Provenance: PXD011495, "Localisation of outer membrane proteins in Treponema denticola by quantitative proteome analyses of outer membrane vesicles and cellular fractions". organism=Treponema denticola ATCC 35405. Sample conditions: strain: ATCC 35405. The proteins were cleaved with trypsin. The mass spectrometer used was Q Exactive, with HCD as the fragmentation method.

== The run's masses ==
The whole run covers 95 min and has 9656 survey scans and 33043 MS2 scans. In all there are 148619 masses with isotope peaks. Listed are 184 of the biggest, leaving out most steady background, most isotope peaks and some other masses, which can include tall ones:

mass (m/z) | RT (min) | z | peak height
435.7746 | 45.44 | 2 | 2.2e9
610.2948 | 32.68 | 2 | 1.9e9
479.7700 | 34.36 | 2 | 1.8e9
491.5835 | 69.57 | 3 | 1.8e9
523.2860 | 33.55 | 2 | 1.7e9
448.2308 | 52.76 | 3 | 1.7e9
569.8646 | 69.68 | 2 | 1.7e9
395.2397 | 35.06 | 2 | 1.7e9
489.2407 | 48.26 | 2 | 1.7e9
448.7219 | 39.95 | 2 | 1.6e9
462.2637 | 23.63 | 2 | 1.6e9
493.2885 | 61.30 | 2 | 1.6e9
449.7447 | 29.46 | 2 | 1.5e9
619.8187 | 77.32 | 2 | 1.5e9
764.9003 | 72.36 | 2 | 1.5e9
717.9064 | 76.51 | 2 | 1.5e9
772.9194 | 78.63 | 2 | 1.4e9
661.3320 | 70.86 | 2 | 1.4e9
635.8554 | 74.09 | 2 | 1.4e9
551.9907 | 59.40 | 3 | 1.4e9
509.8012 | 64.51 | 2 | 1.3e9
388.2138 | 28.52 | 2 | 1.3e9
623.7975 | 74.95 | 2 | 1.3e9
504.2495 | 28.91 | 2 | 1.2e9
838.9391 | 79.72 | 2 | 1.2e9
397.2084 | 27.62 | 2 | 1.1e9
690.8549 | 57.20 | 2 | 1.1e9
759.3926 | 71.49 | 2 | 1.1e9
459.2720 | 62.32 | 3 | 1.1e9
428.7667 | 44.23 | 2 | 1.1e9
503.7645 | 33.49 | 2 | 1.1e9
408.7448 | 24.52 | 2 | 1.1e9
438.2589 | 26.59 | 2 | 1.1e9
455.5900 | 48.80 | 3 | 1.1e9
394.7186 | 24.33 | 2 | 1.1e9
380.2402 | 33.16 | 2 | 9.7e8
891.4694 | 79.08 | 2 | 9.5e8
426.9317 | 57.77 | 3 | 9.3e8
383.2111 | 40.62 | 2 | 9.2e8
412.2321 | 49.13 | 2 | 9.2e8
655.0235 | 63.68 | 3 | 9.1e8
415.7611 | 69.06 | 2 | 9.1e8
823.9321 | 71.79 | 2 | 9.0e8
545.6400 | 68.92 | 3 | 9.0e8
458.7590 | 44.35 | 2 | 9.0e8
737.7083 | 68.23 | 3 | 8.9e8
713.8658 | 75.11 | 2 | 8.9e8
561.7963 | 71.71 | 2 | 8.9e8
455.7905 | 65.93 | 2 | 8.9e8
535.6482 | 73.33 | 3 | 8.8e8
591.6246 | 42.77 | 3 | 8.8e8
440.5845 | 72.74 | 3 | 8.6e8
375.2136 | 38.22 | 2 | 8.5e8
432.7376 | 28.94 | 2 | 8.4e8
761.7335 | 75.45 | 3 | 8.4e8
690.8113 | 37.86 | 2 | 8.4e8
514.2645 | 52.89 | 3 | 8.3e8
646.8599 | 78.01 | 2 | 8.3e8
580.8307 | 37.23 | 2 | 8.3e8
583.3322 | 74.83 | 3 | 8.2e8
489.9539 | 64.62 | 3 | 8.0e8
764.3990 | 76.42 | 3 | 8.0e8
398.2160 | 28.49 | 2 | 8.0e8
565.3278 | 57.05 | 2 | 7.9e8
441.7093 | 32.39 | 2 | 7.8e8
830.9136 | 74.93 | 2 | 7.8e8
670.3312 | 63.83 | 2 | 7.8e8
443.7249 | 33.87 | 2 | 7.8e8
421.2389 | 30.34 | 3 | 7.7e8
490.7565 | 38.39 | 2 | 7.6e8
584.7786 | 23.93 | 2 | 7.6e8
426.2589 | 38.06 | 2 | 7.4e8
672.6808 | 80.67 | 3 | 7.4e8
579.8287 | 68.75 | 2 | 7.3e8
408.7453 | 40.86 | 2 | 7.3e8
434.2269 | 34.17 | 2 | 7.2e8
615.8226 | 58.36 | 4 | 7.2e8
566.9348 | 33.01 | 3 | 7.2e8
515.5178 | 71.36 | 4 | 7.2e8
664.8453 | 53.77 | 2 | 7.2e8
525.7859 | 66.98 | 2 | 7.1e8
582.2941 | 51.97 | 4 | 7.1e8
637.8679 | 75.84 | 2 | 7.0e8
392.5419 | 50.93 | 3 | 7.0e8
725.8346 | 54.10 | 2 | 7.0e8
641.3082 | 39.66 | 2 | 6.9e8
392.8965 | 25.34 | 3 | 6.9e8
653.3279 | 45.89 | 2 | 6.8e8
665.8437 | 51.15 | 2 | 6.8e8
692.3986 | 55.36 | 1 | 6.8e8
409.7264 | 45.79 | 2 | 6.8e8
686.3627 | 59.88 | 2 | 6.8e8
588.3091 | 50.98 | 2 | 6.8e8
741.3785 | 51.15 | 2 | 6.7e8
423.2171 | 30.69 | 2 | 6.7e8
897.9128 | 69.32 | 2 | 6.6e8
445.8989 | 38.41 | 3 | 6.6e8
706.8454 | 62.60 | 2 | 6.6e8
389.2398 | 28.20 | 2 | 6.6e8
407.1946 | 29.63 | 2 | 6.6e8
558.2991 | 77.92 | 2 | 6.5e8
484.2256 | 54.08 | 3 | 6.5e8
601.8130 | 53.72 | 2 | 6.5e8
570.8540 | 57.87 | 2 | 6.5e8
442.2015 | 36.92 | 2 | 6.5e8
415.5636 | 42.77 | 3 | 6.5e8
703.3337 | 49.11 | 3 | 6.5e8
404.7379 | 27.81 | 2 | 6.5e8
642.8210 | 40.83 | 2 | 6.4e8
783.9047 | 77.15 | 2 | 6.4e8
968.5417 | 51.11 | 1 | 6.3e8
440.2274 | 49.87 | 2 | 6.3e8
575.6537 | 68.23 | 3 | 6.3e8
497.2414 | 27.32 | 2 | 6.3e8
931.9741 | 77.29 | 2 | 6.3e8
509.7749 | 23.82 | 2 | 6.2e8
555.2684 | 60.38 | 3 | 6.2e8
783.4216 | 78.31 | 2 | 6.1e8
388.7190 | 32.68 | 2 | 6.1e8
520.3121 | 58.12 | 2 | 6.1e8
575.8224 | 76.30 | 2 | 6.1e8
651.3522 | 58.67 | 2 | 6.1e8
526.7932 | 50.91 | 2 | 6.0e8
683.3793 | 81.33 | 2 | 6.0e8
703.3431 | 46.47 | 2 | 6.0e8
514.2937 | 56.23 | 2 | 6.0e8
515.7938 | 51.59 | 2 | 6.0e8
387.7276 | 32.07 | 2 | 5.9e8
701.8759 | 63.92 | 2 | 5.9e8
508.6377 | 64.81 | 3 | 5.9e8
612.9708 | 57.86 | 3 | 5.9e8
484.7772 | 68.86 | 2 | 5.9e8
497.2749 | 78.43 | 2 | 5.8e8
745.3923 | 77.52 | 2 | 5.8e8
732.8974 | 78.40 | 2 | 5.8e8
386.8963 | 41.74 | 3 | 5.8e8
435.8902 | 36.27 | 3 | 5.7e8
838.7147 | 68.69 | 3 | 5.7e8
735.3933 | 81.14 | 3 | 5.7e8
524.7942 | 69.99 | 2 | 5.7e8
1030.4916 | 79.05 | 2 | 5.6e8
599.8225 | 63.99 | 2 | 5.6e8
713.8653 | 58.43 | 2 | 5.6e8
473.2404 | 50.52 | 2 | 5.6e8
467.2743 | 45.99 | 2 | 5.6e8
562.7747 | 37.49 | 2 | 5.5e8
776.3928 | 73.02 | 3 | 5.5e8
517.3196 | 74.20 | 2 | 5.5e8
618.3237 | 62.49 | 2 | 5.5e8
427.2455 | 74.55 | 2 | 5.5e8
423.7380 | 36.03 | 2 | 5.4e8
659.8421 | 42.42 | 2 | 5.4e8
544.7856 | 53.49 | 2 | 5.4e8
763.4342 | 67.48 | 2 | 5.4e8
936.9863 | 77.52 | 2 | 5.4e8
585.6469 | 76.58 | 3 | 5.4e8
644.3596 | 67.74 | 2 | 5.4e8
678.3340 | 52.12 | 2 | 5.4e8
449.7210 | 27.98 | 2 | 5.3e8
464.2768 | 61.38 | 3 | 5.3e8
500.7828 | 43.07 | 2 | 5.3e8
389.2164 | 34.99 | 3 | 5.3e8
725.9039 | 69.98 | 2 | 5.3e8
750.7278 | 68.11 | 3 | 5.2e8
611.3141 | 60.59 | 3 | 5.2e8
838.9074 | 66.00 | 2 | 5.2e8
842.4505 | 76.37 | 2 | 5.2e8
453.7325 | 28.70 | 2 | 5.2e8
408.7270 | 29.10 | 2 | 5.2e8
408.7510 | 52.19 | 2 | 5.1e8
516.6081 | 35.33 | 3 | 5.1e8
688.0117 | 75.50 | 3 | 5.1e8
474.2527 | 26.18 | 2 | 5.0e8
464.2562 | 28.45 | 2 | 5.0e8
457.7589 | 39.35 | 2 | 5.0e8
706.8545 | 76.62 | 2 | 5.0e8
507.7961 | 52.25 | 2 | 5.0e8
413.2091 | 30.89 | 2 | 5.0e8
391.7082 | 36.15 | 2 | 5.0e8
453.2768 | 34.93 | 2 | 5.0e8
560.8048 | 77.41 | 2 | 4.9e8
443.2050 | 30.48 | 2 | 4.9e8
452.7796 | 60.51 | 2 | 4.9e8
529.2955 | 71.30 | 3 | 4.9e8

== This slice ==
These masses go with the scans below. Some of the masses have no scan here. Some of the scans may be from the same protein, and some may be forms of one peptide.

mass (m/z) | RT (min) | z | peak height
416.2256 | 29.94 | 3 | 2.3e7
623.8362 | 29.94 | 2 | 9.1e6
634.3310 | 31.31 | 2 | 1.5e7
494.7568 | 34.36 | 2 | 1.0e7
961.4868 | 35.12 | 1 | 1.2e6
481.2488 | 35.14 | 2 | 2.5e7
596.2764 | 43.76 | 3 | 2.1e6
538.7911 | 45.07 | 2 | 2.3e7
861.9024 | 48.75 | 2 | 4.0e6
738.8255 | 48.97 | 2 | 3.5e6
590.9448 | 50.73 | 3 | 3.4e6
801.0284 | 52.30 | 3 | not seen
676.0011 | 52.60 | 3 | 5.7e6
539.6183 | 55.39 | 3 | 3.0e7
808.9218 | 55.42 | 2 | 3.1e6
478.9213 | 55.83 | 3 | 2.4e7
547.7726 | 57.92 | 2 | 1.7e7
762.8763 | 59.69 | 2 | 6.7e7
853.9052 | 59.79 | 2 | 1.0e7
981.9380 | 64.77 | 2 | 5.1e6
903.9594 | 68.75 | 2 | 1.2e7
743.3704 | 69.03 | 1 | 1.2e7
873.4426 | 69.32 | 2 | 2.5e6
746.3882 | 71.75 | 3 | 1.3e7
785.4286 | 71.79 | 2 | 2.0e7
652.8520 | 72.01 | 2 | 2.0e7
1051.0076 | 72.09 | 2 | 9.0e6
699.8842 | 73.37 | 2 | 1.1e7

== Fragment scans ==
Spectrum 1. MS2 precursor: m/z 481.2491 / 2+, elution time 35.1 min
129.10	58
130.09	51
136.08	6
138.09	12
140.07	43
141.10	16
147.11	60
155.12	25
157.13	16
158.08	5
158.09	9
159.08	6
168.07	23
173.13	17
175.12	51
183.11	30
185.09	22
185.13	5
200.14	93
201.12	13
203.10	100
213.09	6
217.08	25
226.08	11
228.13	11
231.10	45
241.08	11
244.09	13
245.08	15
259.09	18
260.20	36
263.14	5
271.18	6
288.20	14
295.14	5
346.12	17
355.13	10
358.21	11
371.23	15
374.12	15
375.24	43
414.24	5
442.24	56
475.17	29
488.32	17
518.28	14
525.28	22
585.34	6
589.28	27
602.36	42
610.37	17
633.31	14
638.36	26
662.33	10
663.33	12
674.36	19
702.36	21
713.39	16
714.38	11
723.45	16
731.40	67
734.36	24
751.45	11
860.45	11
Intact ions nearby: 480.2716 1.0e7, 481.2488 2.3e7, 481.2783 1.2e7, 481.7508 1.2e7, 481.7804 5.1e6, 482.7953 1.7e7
Likeliest peptide: TEENISLR [0.90]
Ions assigned: 158.09 y1-NH3, 175.12 y1, 203.10 a2, 213.09 b2-H2O, 231.10 b2, 271.18 y2-NH3, 288.20 y2, 358.21 y3-NH3, 375.24 y3, 488.32 y4, 585.34 y5-NH3, 602.36 y5, 713.39 y6-H2O, 714.38 y6-NH3, 731.40 y6, 860.45 y7

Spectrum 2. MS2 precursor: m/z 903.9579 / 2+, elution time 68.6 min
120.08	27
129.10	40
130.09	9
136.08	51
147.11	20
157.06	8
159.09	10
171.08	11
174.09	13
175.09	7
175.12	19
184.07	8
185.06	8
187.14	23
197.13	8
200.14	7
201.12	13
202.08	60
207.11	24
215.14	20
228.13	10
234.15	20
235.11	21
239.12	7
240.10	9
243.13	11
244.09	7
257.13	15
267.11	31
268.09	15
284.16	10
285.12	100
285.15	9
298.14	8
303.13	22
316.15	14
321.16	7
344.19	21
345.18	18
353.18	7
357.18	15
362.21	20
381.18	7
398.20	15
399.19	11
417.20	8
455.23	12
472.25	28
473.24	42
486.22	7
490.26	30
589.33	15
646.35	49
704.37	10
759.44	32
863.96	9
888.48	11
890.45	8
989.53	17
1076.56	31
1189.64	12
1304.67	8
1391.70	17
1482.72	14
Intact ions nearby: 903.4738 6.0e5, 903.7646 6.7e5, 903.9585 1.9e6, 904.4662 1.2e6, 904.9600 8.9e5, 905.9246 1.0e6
Likeliest peptide: NSTLSDLSTELGVQQSK [0.99]
Ions assigned: 129.10 y1-H2O, 130.09 y1-NH3, 147.11 y1, 174.09 a2, 184.07 b2-H2O, 185.06 b2-NH3, 187.14 int(TL-CO), 197.13 int(TL-H2O), 200.14 int(VQ-CO), 201.12 int(LS), 202.08 b2, 215.14 int(TL), 228.13 int(VQ), 234.15 y2, 243.13 int(EL), 257.13 int(QQ), 285.12 b3-H2O, 285.15 int(GVQ), 298.14 int(LSD-H2O), 303.13 b3, 316.15 int(LSD), 344.19 y3-H2O, 345.18 y3-NH3, 362.21 y3, 398.20 b4-H2O, 399.19 b4-NH3, 417.20 int(TLSD), 472.25 y4-H2O, 473.24 y4-NH3, 486.22 b5-NH3, 490.26 y4, 589.33 y5, 646.35 y6, 759.44 y7, 888.48 y8, 989.53 y9, 1076.56 y10, 1189.64 y11, 1304.67 y12, 1391.70 y13

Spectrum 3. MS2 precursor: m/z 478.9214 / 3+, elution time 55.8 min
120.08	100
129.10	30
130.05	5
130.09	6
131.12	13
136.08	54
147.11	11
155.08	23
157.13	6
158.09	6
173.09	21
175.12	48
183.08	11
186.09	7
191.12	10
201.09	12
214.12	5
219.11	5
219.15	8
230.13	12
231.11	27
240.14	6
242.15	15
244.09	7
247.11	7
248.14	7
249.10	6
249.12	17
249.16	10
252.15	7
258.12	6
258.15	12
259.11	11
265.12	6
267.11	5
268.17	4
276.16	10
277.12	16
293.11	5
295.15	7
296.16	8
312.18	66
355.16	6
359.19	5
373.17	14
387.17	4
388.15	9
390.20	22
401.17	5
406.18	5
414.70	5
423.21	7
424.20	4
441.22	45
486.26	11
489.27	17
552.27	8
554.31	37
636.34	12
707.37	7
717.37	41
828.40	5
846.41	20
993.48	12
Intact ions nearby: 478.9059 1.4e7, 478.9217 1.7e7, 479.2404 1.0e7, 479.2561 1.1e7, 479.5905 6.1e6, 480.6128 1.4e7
Likeliest peptide: IKEDLEAFVNEK [0.99]
Ions assigned: 120.08 imm. F, 129.10 y1-H2O, 130.09 y1-NH3, 147.11 y1, 258.15 y2-H2O, 276.16 y2, 373.17 y3-NH3, 390.20 y3, 486.26 b4, 489.27 y4, 636.34 y5, 707.37 y6
Likely co-fragmented peptide: EALQFEYIEHR [z=3] - 175.12 y1, 201.09 b2, 312.18 y2, 441.22 y3, 554.31 y4, 717.37 y5, 846.41 y6, 993.48 y7

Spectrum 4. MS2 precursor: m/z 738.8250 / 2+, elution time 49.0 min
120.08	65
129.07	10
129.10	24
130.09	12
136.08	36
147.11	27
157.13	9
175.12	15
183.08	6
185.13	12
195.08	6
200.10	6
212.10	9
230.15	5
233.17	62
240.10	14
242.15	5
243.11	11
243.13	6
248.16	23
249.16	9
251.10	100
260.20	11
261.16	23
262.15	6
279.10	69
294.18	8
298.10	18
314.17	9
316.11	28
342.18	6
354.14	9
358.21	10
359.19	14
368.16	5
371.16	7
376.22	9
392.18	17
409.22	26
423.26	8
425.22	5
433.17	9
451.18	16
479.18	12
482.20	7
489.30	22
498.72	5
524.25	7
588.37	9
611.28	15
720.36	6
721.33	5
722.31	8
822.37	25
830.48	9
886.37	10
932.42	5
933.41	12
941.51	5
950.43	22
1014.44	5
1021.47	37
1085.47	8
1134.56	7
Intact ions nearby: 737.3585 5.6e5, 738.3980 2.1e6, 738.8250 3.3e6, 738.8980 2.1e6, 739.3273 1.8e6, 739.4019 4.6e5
Likeliest peptide: DYLAQM(ox)QSDFSR [0.99]
Ions assigned: 120.08 imm. F, 136.08 imm. Y, 175.12 y1, 251.10 a2, 262.15 y2, 279.10 b2, 392.18 b3, 409.22 y3, 498.72 y8-H2O++, 524.25 y4, 611.28 y5, 721.33 y6-H2O, 722.31 y6-NH3, 822.37 y7-CH4SO, 886.37 y7, 950.43 y8-CH4SO, 1014.44 y8, 1021.47 y9-CH4SO, 1085.47 y9, 1134.56 y10-CH4SO
Likely co-fragmented peptide: FLEQQNQVLQTK [z=2] - 147.11 y1, 248.16 y2, 261.16 b2, 376.22 y3, 489.30 y4, 588.37 y5, 830.48 y7

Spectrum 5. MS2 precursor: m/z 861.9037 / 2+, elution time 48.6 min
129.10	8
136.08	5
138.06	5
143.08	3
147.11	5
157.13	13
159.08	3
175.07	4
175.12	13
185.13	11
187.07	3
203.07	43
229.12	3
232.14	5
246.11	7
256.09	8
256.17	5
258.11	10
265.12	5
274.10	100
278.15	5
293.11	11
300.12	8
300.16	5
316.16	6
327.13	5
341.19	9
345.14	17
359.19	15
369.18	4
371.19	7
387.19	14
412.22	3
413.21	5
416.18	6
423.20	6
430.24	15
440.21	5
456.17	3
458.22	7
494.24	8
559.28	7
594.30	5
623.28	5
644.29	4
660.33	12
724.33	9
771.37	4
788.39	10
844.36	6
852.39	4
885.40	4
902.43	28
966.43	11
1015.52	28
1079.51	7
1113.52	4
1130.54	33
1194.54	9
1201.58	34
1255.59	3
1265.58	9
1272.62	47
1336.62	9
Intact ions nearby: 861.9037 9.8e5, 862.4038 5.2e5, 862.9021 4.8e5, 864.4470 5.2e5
Likeliest peptide: SDAIAADLNQTEATM(ox)R [0.99]
Ions assigned: 175.07 a2, 175.12 y1, 203.07 b2, 246.11 a3, 256.09 b3-H2O, 256.17 int(AIA), 258.11 int(AAD), 274.10 b3, 300.16 int(DAI), 359.19 a4, 369.18 b4-H2O, 371.19 int(DAIA), 387.19 b4, 423.20 y3, 430.24 y4-CH4SO, 440.21 b5-H2O, 458.22 b5, 494.24 y4, 559.28 y5-CH4SO, 623.28 y5, 644.29 b7, 660.33 y6-CH4SO, 724.33 y6, 788.39 y7-CH4SO, 852.39 y7, 902.43 y8-CH4SO, 966.43 y8, 1015.52 y9-CH4SO, 1079.51 y9, 1130.54 y10-CH4SO, 1194.54 y10, 1201.58 y11-CH4SO, 1265.58 y11, 1272.62 y12-CH4SO, 1336.62 y12

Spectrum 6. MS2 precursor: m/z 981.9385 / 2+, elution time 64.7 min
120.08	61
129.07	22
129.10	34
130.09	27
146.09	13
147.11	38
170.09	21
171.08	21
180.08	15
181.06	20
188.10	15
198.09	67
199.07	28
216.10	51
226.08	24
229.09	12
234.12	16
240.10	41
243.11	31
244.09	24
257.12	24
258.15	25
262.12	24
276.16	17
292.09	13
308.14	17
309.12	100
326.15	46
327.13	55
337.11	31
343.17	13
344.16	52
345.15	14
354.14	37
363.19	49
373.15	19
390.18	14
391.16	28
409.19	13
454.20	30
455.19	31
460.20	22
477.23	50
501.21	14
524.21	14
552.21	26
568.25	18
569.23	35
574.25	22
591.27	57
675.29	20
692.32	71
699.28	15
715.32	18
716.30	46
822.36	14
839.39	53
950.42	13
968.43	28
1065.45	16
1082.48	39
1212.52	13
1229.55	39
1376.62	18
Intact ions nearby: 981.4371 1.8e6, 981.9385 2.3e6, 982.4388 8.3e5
Likeliest peptide: QSQQNFFNEFTNNSEK isolated at M+1 [0.99]
Ions assigned: 120.08 imm. F, 129.10 y1-H2O, 130.09 y1-NH3, 147.11 y1, 188.10 a2, 198.09 b2-H2O, 199.07 b2-NH3, 216.10 b2, 226.08 int(NE-H2O), 229.09 int(NN), 234.12 int(NF-CO), 243.11 int(QN), 244.09 int(NE), 257.12 int(QQ), 258.15 y2-H2O, 262.12 int(NF), 276.16 y2, 326.15 b3-H2O, 327.13 b3-NH3, 344.16 b3, 363.19 y3, 373.15 int(FNE-H2O), 390.18 int(QNF), 391.16 int(FNE), 409.19 int(NFF), 454.20 b4-H2O, 455.19 b4-NH3, 460.20 y4-NH3, 477.23 y4, 568.25 b5-H2O, 569.23 b5-NH3, 574.25 y5-NH3, 591.27 y5, 675.29 y6-NH3, 692.32 y6, 715.32 b6-H2O, 716.30 b6-NH3, 822.36 y7-NH3, 839.39 y7, 950.42 y8-H2O, 968.43 y8, 1065.45 y9-NH3, 1082.48 y9, 1212.52 y10-NH3, 1229.55 y10, 1376.62 y11

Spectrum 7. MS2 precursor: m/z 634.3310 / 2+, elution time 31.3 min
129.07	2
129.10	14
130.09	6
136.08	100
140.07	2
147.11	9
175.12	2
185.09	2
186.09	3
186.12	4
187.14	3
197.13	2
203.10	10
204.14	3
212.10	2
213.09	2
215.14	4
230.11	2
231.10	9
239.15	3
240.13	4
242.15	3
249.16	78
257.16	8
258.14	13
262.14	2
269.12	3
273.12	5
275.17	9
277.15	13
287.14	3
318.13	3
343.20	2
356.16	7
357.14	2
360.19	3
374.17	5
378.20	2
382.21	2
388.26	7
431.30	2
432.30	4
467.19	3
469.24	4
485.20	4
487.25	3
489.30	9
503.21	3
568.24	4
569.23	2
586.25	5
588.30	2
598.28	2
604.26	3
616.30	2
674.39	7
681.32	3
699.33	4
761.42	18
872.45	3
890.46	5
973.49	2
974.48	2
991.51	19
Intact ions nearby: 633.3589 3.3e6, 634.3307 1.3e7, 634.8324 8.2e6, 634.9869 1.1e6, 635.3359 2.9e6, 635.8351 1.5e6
Likeliest peptide: YITESGQTIQK [0.99]
Ions assigned: 129.10 y1-H2O, 130.09 y1-NH3, 136.08 imm. Y, 147.11 y1, 186.09 int(GQ), 187.14 int(IT-CO), 197.13 int(IT-H2O), 203.10 int(TE-CO), 212.10 int(QT-H2O), 213.09 int(TE-H2O), 215.14 int(IT), 230.11 int(QT), 231.10 int(TE), 242.15 int(IQ), 249.16 a2, 257.16 y2-H2O, 258.14 y2-NH3, 269.12 int(GQT-H2O), 273.12 int(SGQ), 275.17 y2, 277.15 b2, 287.14 int(GQT), 318.13 int(TES), 343.20 int(QTI), 360.19 b3-H2O, 374.17 int(SGQT), 378.20 b3, 388.26 y3, 487.25 y9-H2O++, 489.30 y4, 674.39 y6, 761.42 y7, 872.45 y8-H2O, 890.46 y8, 973.49 y9-H2O, 974.48 y9-NH3, 991.51 y9

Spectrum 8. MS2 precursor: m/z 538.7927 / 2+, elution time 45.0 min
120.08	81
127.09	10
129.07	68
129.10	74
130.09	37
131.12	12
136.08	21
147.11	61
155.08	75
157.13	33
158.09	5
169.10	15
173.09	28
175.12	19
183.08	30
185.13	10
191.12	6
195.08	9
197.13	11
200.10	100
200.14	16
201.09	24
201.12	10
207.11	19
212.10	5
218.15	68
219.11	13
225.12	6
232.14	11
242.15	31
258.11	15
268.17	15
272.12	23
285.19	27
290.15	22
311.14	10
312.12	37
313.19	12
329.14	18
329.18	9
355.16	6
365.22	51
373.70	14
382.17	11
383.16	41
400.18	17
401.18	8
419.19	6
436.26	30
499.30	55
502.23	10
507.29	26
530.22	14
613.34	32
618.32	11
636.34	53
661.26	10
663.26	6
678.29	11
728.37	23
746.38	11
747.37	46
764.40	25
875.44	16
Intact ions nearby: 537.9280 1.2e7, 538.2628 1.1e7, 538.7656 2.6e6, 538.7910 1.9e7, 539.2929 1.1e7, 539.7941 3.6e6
Likeliest peptide: AGALQEAAFAK [0.99]
Ions assigned: 120.08 imm. F, 129.07 b2, 129.10 y1-H2O, 130.09 y1-NH3, 147.11 y1, 157.13 int(AL-CO), 173.09 int(EA-CO), 183.08 int(EA-H2O), 185.13 int(AL), 191.12 int(AF-CO), 200.10 b3, 200.14 y2-H2O, 201.09 int(EA), 201.12 y2-NH3, 218.15 y2, 219.11 int(AF), 242.15 int(LQ), 258.11 int(QE), 272.12 int(EAA), 285.19 a4, 290.15 int(AAF), 311.14 int(QEA-H2O), 313.19 b4, 329.14 int(QEA), 365.22 y3, 373.70 y7-H2O++, 400.18 int(QEAA), 419.19 int(EAAF), 436.26 y4, 507.29 y5, 618.32 y6-H2O, 636.34 y6, 746.38 y7-H2O, 747.37 y7-NH3, 764.40 y7

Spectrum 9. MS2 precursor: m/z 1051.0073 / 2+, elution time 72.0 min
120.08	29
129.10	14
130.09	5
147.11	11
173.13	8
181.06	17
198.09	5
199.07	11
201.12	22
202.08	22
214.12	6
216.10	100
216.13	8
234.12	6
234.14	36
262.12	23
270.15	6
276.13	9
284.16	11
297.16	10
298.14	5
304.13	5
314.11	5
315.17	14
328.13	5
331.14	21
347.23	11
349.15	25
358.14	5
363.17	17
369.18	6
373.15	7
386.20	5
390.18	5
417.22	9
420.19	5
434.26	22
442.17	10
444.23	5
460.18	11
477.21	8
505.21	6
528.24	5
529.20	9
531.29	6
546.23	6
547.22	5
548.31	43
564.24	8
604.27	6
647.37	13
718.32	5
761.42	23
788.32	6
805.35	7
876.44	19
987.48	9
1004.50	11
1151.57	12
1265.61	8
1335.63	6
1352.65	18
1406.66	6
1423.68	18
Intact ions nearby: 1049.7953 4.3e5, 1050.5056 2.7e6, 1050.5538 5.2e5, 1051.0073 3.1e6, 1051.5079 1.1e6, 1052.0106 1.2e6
Likeliest peptide: SQFNSLASNFQDNVNSLSK isolated at M+1 [0.99]
Ions assigned: 120.08 imm. F, 129.10 y1-H2O, 130.09 y1-NH3, 147.11 y1, 173.13 int(SL-CO), 198.09 b2-H2O, 199.07 b2-NH3, 201.12 int(SL), 202.08 int(NS), 214.12 int(NV), 216.10 b2, 216.13 y2-H2O, 234.12 int(FN-CO), 234.14 y2, 262.12 int(FN), 276.13 int(QF), 297.16 int(NSL-H2O), 315.17 int(NSL), 331.14 int(FNS-H2O), 347.23 y3, 349.15 int(FNS), 358.14 int(QDN), 363.17 b3, 386.20 int(NSLA), 390.18 int(QFN), 420.19 int(ASNF), 434.26 y4, 460.18 b4-NH3, 477.21 b4, 505.21 int(NFQD), 546.23 b5-H2O, 547.22 b5-NH3, 548.31 y5, 564.24 b5, 647.37 y6, 761.42 y7, 876.44 y8, 987.48 y9-NH3, 1004.50 y9, 1151.57 y10, 1265.61 y11, 1335.63 y12-NH3, 1352.65 y12, 1406.66 y13-NH3, 1423.68 y13

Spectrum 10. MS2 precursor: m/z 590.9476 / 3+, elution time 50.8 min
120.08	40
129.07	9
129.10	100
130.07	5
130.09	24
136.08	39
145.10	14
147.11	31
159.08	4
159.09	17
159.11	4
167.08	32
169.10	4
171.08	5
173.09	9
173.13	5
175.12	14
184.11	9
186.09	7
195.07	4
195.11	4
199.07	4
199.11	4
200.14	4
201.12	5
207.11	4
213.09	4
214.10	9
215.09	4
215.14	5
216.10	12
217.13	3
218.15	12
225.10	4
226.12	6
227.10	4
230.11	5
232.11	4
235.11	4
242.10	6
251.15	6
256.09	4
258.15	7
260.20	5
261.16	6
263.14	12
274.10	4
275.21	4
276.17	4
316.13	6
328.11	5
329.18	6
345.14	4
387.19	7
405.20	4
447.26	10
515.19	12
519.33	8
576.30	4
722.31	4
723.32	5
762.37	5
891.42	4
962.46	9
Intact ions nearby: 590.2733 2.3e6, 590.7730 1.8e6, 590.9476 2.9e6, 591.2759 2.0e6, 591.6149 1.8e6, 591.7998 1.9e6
Likeliest peptide: QMASDFKAEWETQAK isolated at M+1 [0.99]
Ions assigned: 120.08 imm. F, 129.10 y1-H2O, 130.09 y1-NH3, 147.11 y1, 159.09 imm. W, 200.14 y2-H2O, 201.12 y2-NH3, 218.15 y2, 232.11 a2, 242.10 b2-H2O, 256.09 int(ASD-H2O), 274.10 int(ASD), 329.18 y3-NH3, 447.26 y4, 515.19 b5-H2O, 576.30 y5, 762.37 y6, 891.42 y7, 962.46 y8

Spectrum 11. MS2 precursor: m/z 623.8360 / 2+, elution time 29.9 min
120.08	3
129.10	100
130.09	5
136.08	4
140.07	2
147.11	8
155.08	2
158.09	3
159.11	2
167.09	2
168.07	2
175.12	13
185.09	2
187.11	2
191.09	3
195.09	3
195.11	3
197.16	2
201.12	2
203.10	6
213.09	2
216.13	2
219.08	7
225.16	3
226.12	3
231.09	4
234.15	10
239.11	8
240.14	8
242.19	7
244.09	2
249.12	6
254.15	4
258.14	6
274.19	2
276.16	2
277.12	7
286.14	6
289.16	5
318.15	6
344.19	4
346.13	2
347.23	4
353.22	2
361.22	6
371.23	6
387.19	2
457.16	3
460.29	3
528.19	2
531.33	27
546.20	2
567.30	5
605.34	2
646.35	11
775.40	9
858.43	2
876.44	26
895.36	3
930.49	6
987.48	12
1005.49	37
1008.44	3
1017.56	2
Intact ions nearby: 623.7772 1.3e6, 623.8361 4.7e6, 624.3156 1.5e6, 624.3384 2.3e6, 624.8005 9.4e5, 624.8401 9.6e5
Likeliest peptide: LKETEDAVSVR [0.99]
Ions assigned: 158.09 y1-NH3, 175.12 y1, 225.16 b2-NH3, 240.14 int(AVS-H2O), 242.19 b2, 258.14 int(AVS), 274.19 y2, 286.14 int(DAV), 344.19 y3-NH3, 346.13 int(TED), 353.22 b3-H2O, 361.22 y3, 371.23 b3, 460.29 y4, 531.33 y5, 567.30 y10++, 646.35 y6, 775.40 y7, 858.43 y8-H2O, 876.44 y8, 987.48 y9-H2O, 1005.49 y9

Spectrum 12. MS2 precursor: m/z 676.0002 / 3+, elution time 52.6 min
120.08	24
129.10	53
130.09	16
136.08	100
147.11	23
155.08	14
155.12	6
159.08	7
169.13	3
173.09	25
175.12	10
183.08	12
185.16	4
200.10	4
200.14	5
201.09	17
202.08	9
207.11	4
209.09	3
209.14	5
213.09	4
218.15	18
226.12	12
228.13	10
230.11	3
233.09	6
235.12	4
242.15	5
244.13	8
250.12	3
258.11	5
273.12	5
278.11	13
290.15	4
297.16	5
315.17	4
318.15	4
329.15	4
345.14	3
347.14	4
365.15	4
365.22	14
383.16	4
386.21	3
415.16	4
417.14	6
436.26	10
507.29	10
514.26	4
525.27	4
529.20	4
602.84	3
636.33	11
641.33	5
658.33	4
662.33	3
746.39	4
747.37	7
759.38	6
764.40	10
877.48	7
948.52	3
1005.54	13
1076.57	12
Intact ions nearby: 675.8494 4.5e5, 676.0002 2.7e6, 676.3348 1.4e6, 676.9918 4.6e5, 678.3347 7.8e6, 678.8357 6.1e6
Against scan 8, the neutral mass is about 949.41 Da heavier. Recurring here: scan 8's y1, y2, y3, y4, y5, y6 and y7.
Likeliest peptide: EAYNSAADKAGALQEAAFAK [0.99]
Ions assigned: 120.08 imm. F, 129.10 y1-H2O, 130.09 y1-NH3, 136.08 imm. Y, 147.11 y1, 159.08 int(SA), 173.09 a2, 183.08 b2-H2O, 200.10 int(AGA), 200.14 y2-H2O, 201.09 b2, 202.08 int(NS), 218.15 y2, 230.11 int(SAA), 242.15 int(LQ), 244.13 int(DK), 250.12 int(YN-CO), 258.11 int(QE), 273.12 int(NSA), 278.11 int(YN), 290.15 int(AAF), 315.17 int(ADK), 329.15 int(QEA), 345.14 int(SAAD), 347.14 int(YNS-H2O), 365.15 int(YNS), 365.22 y3, 386.21 int(AADK), 436.26 y4, 507.29 y5, 602.84 y12++, 636.33 y6, 746.39 y7-H2O, 747.37 y7-NH3, 764.40 y7, 877.48 y8, 948.52 y9, 1005.54 y10, 1076.57 y11

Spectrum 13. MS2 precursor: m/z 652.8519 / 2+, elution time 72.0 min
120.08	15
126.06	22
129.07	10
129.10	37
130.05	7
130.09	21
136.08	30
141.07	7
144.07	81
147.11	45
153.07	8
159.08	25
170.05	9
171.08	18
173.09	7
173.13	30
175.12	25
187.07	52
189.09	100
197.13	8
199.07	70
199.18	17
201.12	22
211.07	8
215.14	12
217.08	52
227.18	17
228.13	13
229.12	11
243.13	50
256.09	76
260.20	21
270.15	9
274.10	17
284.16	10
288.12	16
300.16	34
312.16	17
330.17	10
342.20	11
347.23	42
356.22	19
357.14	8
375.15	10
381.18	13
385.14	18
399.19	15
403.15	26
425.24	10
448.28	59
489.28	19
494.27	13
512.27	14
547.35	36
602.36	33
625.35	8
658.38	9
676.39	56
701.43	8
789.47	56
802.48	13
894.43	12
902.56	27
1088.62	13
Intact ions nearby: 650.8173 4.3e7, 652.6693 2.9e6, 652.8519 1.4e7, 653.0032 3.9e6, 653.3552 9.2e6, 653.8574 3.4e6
Likeliest peptide: DTGELLEVTSIK [0.99]
Ions assigned: 129.10 y1-H2O, 130.09 y1-NH3, 141.07 int(TG-H2O), 147.11 y1, 159.08 int(TG), 173.13 int(VT-CO), 187.07 int(GE), 189.09 a2, 199.07 b2-H2O, 199.18 int(LL-CO), 201.12 int(VT), 215.14 int(EL-CO), 217.08 b2, 227.18 int(LL), 229.12 int(EV), 243.13 int(EL), 256.09 b3-H2O, 260.20 y2, 274.10 b3, 288.12 int(TGE), 300.16 int(GEL), 312.16 int(EVT-H2O), 330.17 int(EVT), 342.20 int(LEV), 347.23 y3, 356.22 int(ELL), 375.15 a4, 385.14 b4-H2O, 403.15 b4, 448.28 y4, 547.35 y5, 658.38 y6-H2O, 676.39 y6, 789.47 y7, 902.56 y8, 1088.62 y10
Likely co-fragmented peptide: AEIAHSVGEMETVINLSR [z=3] - 175.12 y1, 489.28 y4, 602.36 y5, 701.43 y6, 802.48 y7, 894.43 b9

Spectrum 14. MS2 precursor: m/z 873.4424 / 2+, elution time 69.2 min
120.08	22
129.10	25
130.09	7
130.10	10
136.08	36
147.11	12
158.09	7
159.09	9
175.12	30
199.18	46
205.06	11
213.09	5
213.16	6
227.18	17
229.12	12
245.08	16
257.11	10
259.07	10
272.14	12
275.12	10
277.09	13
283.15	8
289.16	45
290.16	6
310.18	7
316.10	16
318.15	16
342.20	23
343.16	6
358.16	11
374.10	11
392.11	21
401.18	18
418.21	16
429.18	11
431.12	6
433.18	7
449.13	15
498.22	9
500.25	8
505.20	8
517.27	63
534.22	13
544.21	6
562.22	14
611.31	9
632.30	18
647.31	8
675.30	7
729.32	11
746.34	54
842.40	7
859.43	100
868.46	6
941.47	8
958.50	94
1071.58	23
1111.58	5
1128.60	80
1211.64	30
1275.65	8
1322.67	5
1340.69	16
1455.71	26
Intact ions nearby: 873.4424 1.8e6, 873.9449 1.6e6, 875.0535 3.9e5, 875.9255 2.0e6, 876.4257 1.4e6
Likeliest peptide: ILDEM(ox)GLVINDVENR [0.99]
Ions assigned: 158.09 y1-NH3, 175.12 y1, 199.18 a2, 205.06 int(M(ox)G), 213.16 int(LV), 227.18 b2, 229.12 int(LD), 245.08 int(DE), 259.07 int(EM(ox)-H2O), 272.14 y2-NH3, 277.09 int(EM(ox)), 289.16 y2, 318.15 int(M(ox)GL), 342.20 b3, 343.16 int(IND), 358.16 int(LDE), 374.10 int(DEM(ox)-H2O), 392.11 int(DEM(ox)), 418.21 y3, 449.13 int(DEM(ox)G), 500.25 y4-NH3, 505.20 int(LDEM(ox)), 517.27 y4, 611.31 b6-CH4SO, 632.30 y5, 647.31 a6, 675.30 b6, 729.32 y6-NH3, 746.34 y6, 842.40 y7-NH3, 859.43 y7, 941.47 y8-NH3, 958.50 y8, 1071.58 y9, 1111.58 y10-NH3, 1128.60 y10, 1211.64 y11-CH4SO, 1275.65 y11, 1340.69 y12-CH4SO, 1455.71 y13-CH4SO

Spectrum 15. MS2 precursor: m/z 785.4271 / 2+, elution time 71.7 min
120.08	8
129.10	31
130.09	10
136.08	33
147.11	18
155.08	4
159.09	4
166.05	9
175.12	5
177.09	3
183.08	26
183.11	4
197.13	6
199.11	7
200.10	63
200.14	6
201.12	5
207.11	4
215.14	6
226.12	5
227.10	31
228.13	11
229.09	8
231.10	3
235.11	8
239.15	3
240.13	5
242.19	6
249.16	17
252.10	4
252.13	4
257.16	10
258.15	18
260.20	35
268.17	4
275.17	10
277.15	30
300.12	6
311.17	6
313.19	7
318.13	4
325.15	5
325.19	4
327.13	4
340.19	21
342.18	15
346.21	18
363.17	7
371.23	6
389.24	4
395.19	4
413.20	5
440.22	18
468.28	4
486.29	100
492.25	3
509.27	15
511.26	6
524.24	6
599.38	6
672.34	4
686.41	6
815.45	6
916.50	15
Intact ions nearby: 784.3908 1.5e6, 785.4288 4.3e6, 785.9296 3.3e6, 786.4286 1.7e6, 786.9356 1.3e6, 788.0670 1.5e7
Likeliest peptide: AQLNNLTESIPELK [0.99]
Ions assigned: 129.10 y1-H2O, 130.09 y1-NH3, 147.11 y1, 183.08 b2-NH3, 183.11 int(SI-H2O), 197.13 int(LT-H2O), 199.11 int(PE-CO), 200.10 b2, 200.14 int(LN-CO), 201.12 int(SI), 215.14 int(LT), 227.10 int(PE), 228.13 int(LN), 229.09 int(NN), 231.10 int(TE), 242.19 y2-H2O, 260.20 y2, 300.12 int(TES-H2O), 313.19 b3, 318.13 int(TES), 340.19 int(IPE), 342.18 int(LNN), 371.23 y3-H2O, 389.24 y3, 468.28 y4-H2O, 486.29 y4, 524.24 b5-NH3, 599.38 y5, 686.41 y6, 815.45 y7, 916.50 y8

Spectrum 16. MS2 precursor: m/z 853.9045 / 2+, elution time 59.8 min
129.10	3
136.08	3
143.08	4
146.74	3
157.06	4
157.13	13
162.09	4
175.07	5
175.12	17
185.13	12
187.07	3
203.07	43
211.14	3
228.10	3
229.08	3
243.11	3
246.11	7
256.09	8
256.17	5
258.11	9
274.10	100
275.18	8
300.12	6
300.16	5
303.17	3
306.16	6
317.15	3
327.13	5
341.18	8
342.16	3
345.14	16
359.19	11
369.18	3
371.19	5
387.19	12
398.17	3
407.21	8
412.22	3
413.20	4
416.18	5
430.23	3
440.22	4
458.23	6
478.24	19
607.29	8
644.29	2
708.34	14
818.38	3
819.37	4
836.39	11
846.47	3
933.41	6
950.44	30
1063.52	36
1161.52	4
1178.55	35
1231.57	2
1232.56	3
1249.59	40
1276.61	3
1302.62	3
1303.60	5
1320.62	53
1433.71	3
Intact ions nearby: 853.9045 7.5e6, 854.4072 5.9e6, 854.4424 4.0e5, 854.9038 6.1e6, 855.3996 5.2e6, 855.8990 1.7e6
Compared with scan 5, the neutral mass is about 16.00 Da lighter. The peaks in common include scan 5's b2, b3, b4, b5, b7 and y1. Shifted by that mass: scan 5's y3 to 407.21, y4 to 478.24, y5 to 607.29, y6 to 708.34, y7 to 836.39.
Likeliest peptide: SDAIAADLNQTEATMR [0.99]
Ions assigned: 143.08 int(AA), 157.13 int(AI-CO), 175.07 a2, 175.12 y1, 185.13 int(AI), 187.07 int(DA), 203.07 b2, 243.11 int(NQ), 246.11 a3, 256.09 b3-H2O, 256.17 int(AIA), 258.11 int(AAD), 274.10 b3, 300.16 int(DAI), 306.16 y2, 359.19 a4, 369.18 b4-H2O, 371.19 int(DAIA), 387.19 b4, 407.21 y3, 430.23 a5, 440.22 b5-H2O, 458.23 b5, 478.24 y4, 607.29 y5, 644.29 b7, 708.34 y6, 818.38 y7-H2O, 819.37 y7-NH3, 836.39 y7, 933.41 y8-NH3, 950.44 y8, 1063.52 y9, 1161.52 y10-NH3, 1178.55 y10, 1231.57 y11-H2O, 1232.56 y11-NH3, 1249.59 y11, 1302.62 y12-H2O, 1303.60 y12-NH3, 1320.62 y12, 1433.71 y13

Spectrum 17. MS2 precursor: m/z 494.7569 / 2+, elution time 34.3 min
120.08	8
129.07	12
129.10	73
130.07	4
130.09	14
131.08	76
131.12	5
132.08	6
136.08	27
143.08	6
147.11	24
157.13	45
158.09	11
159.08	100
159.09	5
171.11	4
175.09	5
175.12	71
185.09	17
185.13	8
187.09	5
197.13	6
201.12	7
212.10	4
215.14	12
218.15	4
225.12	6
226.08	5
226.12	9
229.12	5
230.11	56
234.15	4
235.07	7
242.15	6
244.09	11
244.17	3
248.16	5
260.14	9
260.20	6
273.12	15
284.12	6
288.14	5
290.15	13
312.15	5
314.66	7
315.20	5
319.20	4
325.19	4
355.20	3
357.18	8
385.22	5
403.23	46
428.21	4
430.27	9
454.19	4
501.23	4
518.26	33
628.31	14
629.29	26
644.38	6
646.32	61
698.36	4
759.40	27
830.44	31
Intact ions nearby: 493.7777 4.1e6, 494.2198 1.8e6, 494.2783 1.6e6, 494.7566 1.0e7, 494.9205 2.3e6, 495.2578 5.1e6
Likeliest peptide: SAAIQDIDR [0.99]
Ions assigned: 131.08 a2, 143.08 int(AA), 157.13 int(AI-CO), 158.09 y1-NH3, 159.08 b2, 175.12 y1, 185.13 int(AI), 201.12 int(DI-CO), 212.10 b3-H2O, 229.12 int(DI), 230.11 b3, 242.15 int(IQ), 244.09 int(QD), 273.12 y2-NH3, 290.15 y2, 314.66 y5-H2O++, 325.19 b4-H2O, 357.18 int(IQD), 385.22 y3-H2O, 403.23 y3, 428.21 int(AIQD), 501.23 y4-NH3, 518.26 y4, 628.31 y5-H2O, 629.29 y5-NH3, 646.32 y5, 759.40 y6, 830.44 y7

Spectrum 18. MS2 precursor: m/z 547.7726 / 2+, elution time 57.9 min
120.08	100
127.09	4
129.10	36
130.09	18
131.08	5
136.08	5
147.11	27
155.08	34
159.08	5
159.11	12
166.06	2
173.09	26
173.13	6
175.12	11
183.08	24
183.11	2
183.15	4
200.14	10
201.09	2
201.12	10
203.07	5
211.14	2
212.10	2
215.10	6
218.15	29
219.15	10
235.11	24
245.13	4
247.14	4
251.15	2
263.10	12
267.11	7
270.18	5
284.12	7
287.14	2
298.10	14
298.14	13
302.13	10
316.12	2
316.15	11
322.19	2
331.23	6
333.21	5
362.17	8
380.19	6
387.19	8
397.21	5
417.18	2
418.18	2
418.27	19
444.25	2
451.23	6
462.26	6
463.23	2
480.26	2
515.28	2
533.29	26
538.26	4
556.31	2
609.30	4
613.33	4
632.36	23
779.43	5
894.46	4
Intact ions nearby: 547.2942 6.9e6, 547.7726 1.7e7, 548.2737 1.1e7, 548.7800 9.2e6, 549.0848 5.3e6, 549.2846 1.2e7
Likeliest peptide: EADFVDSLAK [0.99]
Ions assigned: 120.08 imm. F, 129.10 y1-H2O, 130.09 y1-NH3, 147.11 y1, 173.09 a2, 183.08 b2-H2O, 200.14 y2-H2O, 201.09 b2, 201.12 y2-NH3, 203.07 int(DS), 215.10 int(VD), 218.15 y2, 219.15 int(FV-CO), 235.11 int(DF-CO), 247.14 int(FV), 263.10 int(DF), 284.12 int(VDS-H2O), 298.10 b3-H2O, 302.13 int(VDS), 316.12 b3, 331.23 y3, 362.17 int(DFV), 387.19 int(DSLA), 418.27 y4, 515.28 y5-H2O, 533.29 y5, 632.36 y6, 779.43 y7, 894.46 y8

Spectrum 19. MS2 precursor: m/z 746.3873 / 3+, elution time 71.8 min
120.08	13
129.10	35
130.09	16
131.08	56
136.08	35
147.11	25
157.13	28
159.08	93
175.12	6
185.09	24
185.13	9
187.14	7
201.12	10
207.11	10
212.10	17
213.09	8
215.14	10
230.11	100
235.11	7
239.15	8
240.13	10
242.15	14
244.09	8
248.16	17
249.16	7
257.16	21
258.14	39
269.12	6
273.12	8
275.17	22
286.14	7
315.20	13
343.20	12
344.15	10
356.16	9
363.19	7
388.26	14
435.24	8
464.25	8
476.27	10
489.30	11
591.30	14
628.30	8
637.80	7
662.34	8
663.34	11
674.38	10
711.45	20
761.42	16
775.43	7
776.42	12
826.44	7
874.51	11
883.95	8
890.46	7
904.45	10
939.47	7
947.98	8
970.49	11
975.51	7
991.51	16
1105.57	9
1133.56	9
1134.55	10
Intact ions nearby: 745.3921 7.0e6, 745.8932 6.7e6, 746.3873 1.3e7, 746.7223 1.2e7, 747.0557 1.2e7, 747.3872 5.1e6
Relative to scan 7, the neutral mass is about 969.49 Da heavier. Recurring here: that scan's y1, y2, y3, y4, y6, y7, y8 and y9.
Likeliest peptide: SAAIQDIDRYITESGQTIQK [0.99]
Ions assigned: 129.10 y1-H2O, 130.09 y1-NH3, 131.08 a2, 136.08 imm. Y, 147.11 y1, 157.13 int(AI-CO), 159.08 b2, 185.13 int(AI), 187.14 int(IT-CO), 212.10 b3-H2O, 215.14 int(IT), 230.11 b3, 242.15 int(IQ), 244.09 int(QD), 257.16 y2-H2O, 258.14 y2-NH3, 273.12 int(SGQ), 275.17 y2, 315.20 a4, 343.20 b4, 388.26 y3, 489.30 y4, 674.38 y6, 761.42 y7, 826.44 y14++, 883.95 y15++, 890.46 y8, 939.47 y16-NH3++, 947.98 y16++, 970.49 b9, 991.51 y9, 1105.57 a10, 1133.56 b10

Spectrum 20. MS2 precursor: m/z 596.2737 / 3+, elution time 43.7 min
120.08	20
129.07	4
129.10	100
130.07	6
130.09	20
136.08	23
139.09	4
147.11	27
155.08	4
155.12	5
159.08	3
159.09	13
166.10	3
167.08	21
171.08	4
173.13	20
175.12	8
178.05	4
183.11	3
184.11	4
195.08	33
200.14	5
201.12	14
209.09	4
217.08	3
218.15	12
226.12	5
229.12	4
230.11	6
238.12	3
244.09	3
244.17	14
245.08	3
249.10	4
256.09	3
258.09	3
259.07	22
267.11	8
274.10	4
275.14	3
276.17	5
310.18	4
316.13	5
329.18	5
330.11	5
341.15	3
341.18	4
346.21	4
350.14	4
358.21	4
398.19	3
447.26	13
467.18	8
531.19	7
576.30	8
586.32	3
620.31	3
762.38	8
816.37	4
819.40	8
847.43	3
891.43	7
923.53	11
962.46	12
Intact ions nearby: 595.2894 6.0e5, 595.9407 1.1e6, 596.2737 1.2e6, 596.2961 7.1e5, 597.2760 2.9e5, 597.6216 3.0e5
Likeliest peptide: QM(ox)ASDFKAEWETQAK isolated at M+1 [0.90]
Ions assigned: 120.08 imm. F, 129.10 y1-H2O, 130.09 y1-NH3, 147.11 y1, 159.09 imm. W, 200.14 y2-H2O, 201.12 y2-NH3, 218.15 y2, 256.09 int(ASD-H2O), 258.09 b2-H2O, 259.07 b2-NH3, 274.10 int(ASD), 329.18 y3-NH3, 330.11 b3-NH3, 346.21 y3, 447.26 y4, 531.19 b5-H2O, 576.30 y5, 762.38 y6, 891.43 y7, 962.46 y8

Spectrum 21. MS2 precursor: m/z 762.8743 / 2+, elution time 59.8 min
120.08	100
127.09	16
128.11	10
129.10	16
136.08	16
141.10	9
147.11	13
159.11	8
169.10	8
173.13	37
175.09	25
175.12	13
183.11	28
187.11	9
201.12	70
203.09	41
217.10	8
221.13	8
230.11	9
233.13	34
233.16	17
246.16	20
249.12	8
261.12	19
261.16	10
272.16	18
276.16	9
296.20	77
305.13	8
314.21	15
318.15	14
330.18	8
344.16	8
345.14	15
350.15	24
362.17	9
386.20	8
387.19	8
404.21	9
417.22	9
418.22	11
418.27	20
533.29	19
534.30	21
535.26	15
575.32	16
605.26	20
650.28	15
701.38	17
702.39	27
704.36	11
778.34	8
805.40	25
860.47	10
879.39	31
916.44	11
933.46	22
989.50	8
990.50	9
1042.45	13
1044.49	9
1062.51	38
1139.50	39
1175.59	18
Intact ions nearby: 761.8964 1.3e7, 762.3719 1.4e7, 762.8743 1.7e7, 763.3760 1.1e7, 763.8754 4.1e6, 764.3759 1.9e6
Likeliest peptide: AMFLEQTETVEAR [0.99]
Ions assigned: 120.08 imm. F, 175.09 a2, 175.12 y1, 203.09 b2, 246.16 y2, 350.15 b3, 575.32 y5, 704.36 y6, 805.40 y7, 916.44 y8-NH3, 933.46 y8, 1044.49 y9-H2O, 1062.51 y9, 1175.59 y10
Likely co-fragmented peptide: ISLAPYTQDMQEK [z=2] - 147.11 y1, 201.12 b2, 276.16 y2, 314.21 b3, 404.21 y3, 535.26 y4, 650.28 y5, 778.34 y6, 879.39 y7, 989.50 b9, 1042.45 y8, 1139.50 y9

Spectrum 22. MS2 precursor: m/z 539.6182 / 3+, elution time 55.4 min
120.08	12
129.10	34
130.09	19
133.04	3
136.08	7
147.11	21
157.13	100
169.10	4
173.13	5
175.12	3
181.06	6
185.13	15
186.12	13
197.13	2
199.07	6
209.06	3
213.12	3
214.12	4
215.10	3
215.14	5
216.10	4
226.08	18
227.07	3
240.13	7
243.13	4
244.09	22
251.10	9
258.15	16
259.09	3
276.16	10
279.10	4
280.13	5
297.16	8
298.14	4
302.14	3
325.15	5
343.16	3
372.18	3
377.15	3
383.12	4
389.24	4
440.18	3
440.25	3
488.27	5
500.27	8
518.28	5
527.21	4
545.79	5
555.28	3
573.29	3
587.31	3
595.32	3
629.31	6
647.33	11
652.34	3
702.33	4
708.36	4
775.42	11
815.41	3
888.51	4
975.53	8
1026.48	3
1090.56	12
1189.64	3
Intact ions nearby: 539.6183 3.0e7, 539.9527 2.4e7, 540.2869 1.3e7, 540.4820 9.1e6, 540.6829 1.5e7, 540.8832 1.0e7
Likeliest peptide: AIENVDSLKEEIEK [0.99]
Ions assigned: 129.10 y1-H2O, 130.09 y1-NH3, 147.11 y1, 157.13 a2, 185.13 b2, 186.12 int(NV-CO), 214.12 int(NV), 215.10 int(VD), 215.14 int(IE-CO), 216.10 int(EN-CO), 226.08 int(EN-H2O), 243.13 int(IE), 244.09 int(EN), 258.15 y2-H2O, 259.09 int(EE), 276.16 y2, 302.14 int(VDS), 325.15 int(ENV-H2O), 343.16 int(ENV), 372.18 int(EEI), 389.24 y3, 488.27 y8++, 500.27 y4-H2O, 518.28 y4, 545.79 y9++, 595.32 y10++, 629.31 y5-H2O, 647.33 y5, 652.34 y11++, 775.42 y6, 888.51 y7, 975.53 y8, 1090.56 y9, 1189.64 y10

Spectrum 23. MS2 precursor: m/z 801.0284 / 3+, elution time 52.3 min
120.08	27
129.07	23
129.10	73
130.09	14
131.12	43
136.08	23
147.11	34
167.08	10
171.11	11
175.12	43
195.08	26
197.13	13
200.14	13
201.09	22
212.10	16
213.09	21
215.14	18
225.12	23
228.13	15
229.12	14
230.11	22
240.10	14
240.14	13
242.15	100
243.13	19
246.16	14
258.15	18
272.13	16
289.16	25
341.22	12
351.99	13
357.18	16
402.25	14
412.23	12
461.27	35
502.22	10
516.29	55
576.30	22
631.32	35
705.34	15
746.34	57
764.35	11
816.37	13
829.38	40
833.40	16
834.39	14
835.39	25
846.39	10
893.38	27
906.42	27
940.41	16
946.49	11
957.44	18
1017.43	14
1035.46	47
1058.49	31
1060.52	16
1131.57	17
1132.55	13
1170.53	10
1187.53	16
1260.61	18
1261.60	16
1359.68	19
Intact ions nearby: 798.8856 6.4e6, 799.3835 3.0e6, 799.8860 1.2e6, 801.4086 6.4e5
Likeliest peptide: KEFEETAAEIETQM(ox)DDNLNR isolated at M+2 [0.98]
Ions assigned: 120.08 imm. F, 175.12 y1, 240.14 b2-H2O, 258.15 b2, 272.13 y2-NH3, 289.16 y2, 402.25 y3, 502.22 y8-H2O++, 516.29 y4, 631.32 y5, 746.34 y6, 764.35 b6, 829.38 y7-CH4SO, 835.39 b7, 893.38 y7, 906.42 b8, 957.44 y8-CH4SO, 1035.46 b9, 1058.49 y9-CH4SO, 1187.53 y10-CH4SO

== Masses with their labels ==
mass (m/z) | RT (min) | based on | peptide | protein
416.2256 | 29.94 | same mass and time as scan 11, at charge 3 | LKETEDAVSVR | Uncharacterized protein (Q73KC5)
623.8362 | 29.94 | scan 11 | LKETEDAVSVR | Uncharacterized protein (Q73KC5)
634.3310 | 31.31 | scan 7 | YITESGQTIQK | Uncharacterized protein (Q73KC5)
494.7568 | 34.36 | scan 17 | SAAIQDIDR | Uncharacterized protein (Q73KC5)
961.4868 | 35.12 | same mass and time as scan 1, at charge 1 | TEENISLR | Uncharacterized protein (Q73KC5)
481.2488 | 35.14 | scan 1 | TEENISLR | Uncharacterized protein (Q73KC5)
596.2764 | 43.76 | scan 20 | QM(ox)ASDFKAEWETQAK isolated at M+1 | Uncharacterized protein (Q73KC5)
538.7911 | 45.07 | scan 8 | AGALQEAAFAK | Uncharacterized protein (Q73KC5)
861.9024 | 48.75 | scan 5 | SDAIAADLNQTEATM(ox)R | Uncharacterized protein (Q73KC5)
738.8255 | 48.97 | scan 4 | DYLAQM(ox)QSDFSR | Uncharacterized protein (Q73KC5)
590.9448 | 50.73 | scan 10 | QMASDFKAEWETQAK isolated at M+1 | Uncharacterized protein (Q73KC5)
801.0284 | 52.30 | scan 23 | KEFEETAAEIETQM(ox)DDNLNR isolated at M+2 | Uncharacterized protein (Q73KC5)
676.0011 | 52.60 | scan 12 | EAYNSAADKAGALQEAAFAK | Uncharacterized protein (Q73KC5)
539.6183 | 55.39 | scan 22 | AIENVDSLKEEIEK | Uncharacterized protein (Q73KC5)
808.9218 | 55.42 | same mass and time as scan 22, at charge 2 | AIENVDSLKEEIEK | Uncharacterized protein (Q73KC5)
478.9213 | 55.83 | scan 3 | IKEDLEAFVNEK | Uncharacterized protein (Q73KC5)
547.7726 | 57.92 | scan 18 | EADFVDSLAK | Uncharacterized protein (Q73KC5)
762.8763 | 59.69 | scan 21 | AMFLEQTETVEAR | Uncharacterized protein (Q73KC5)
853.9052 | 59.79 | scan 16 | SDAIAADLNQTEATMR | Uncharacterized protein (Q73KC5)
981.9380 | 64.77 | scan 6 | QSQQNFFNEFTNNSEK isolated at M+1 | Uncharacterized protein (Q73KC5)
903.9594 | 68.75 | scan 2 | NSTLSDLSTELGVQQSK | Uncharacterized protein (Q73KC5)
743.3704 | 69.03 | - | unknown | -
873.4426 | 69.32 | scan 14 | ILDEM(ox)GLVINDVENR | Uncharacterized protein (Q73KC5)
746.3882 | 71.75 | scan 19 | SAAIQDIDRYITESGQTIQK | Uncharacterized protein (Q73KC5)
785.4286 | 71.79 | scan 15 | AQLNNLTESIPELK | Uncharacterized protein (Q73KC5)
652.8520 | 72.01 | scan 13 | DTGELLEVTSIK | Uncharacterized protein (Q73KC5)
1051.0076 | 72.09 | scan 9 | SQFNSLASNFQDNVNSLSK isolated at M+1 | Uncharacterized protein (Q73KC5)
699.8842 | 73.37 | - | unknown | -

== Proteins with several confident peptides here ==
- Scans 1, 2, 3, 4, 5, 6, 7, 8, 9, 10, 11, 12, 13, 14, 15, 16, 17, 18, 19, 20, 21, 22 and 23: 21 peptides of Uncharacterized protein (TDE_2293, Q73KC5). These scans cover residues 41-69, 82-114, 132-141, 148-161, 179-193, 200-211, 218-237, 251-270, 273-307, 315-360, 383-396 and 418-433 of its 1081 residues.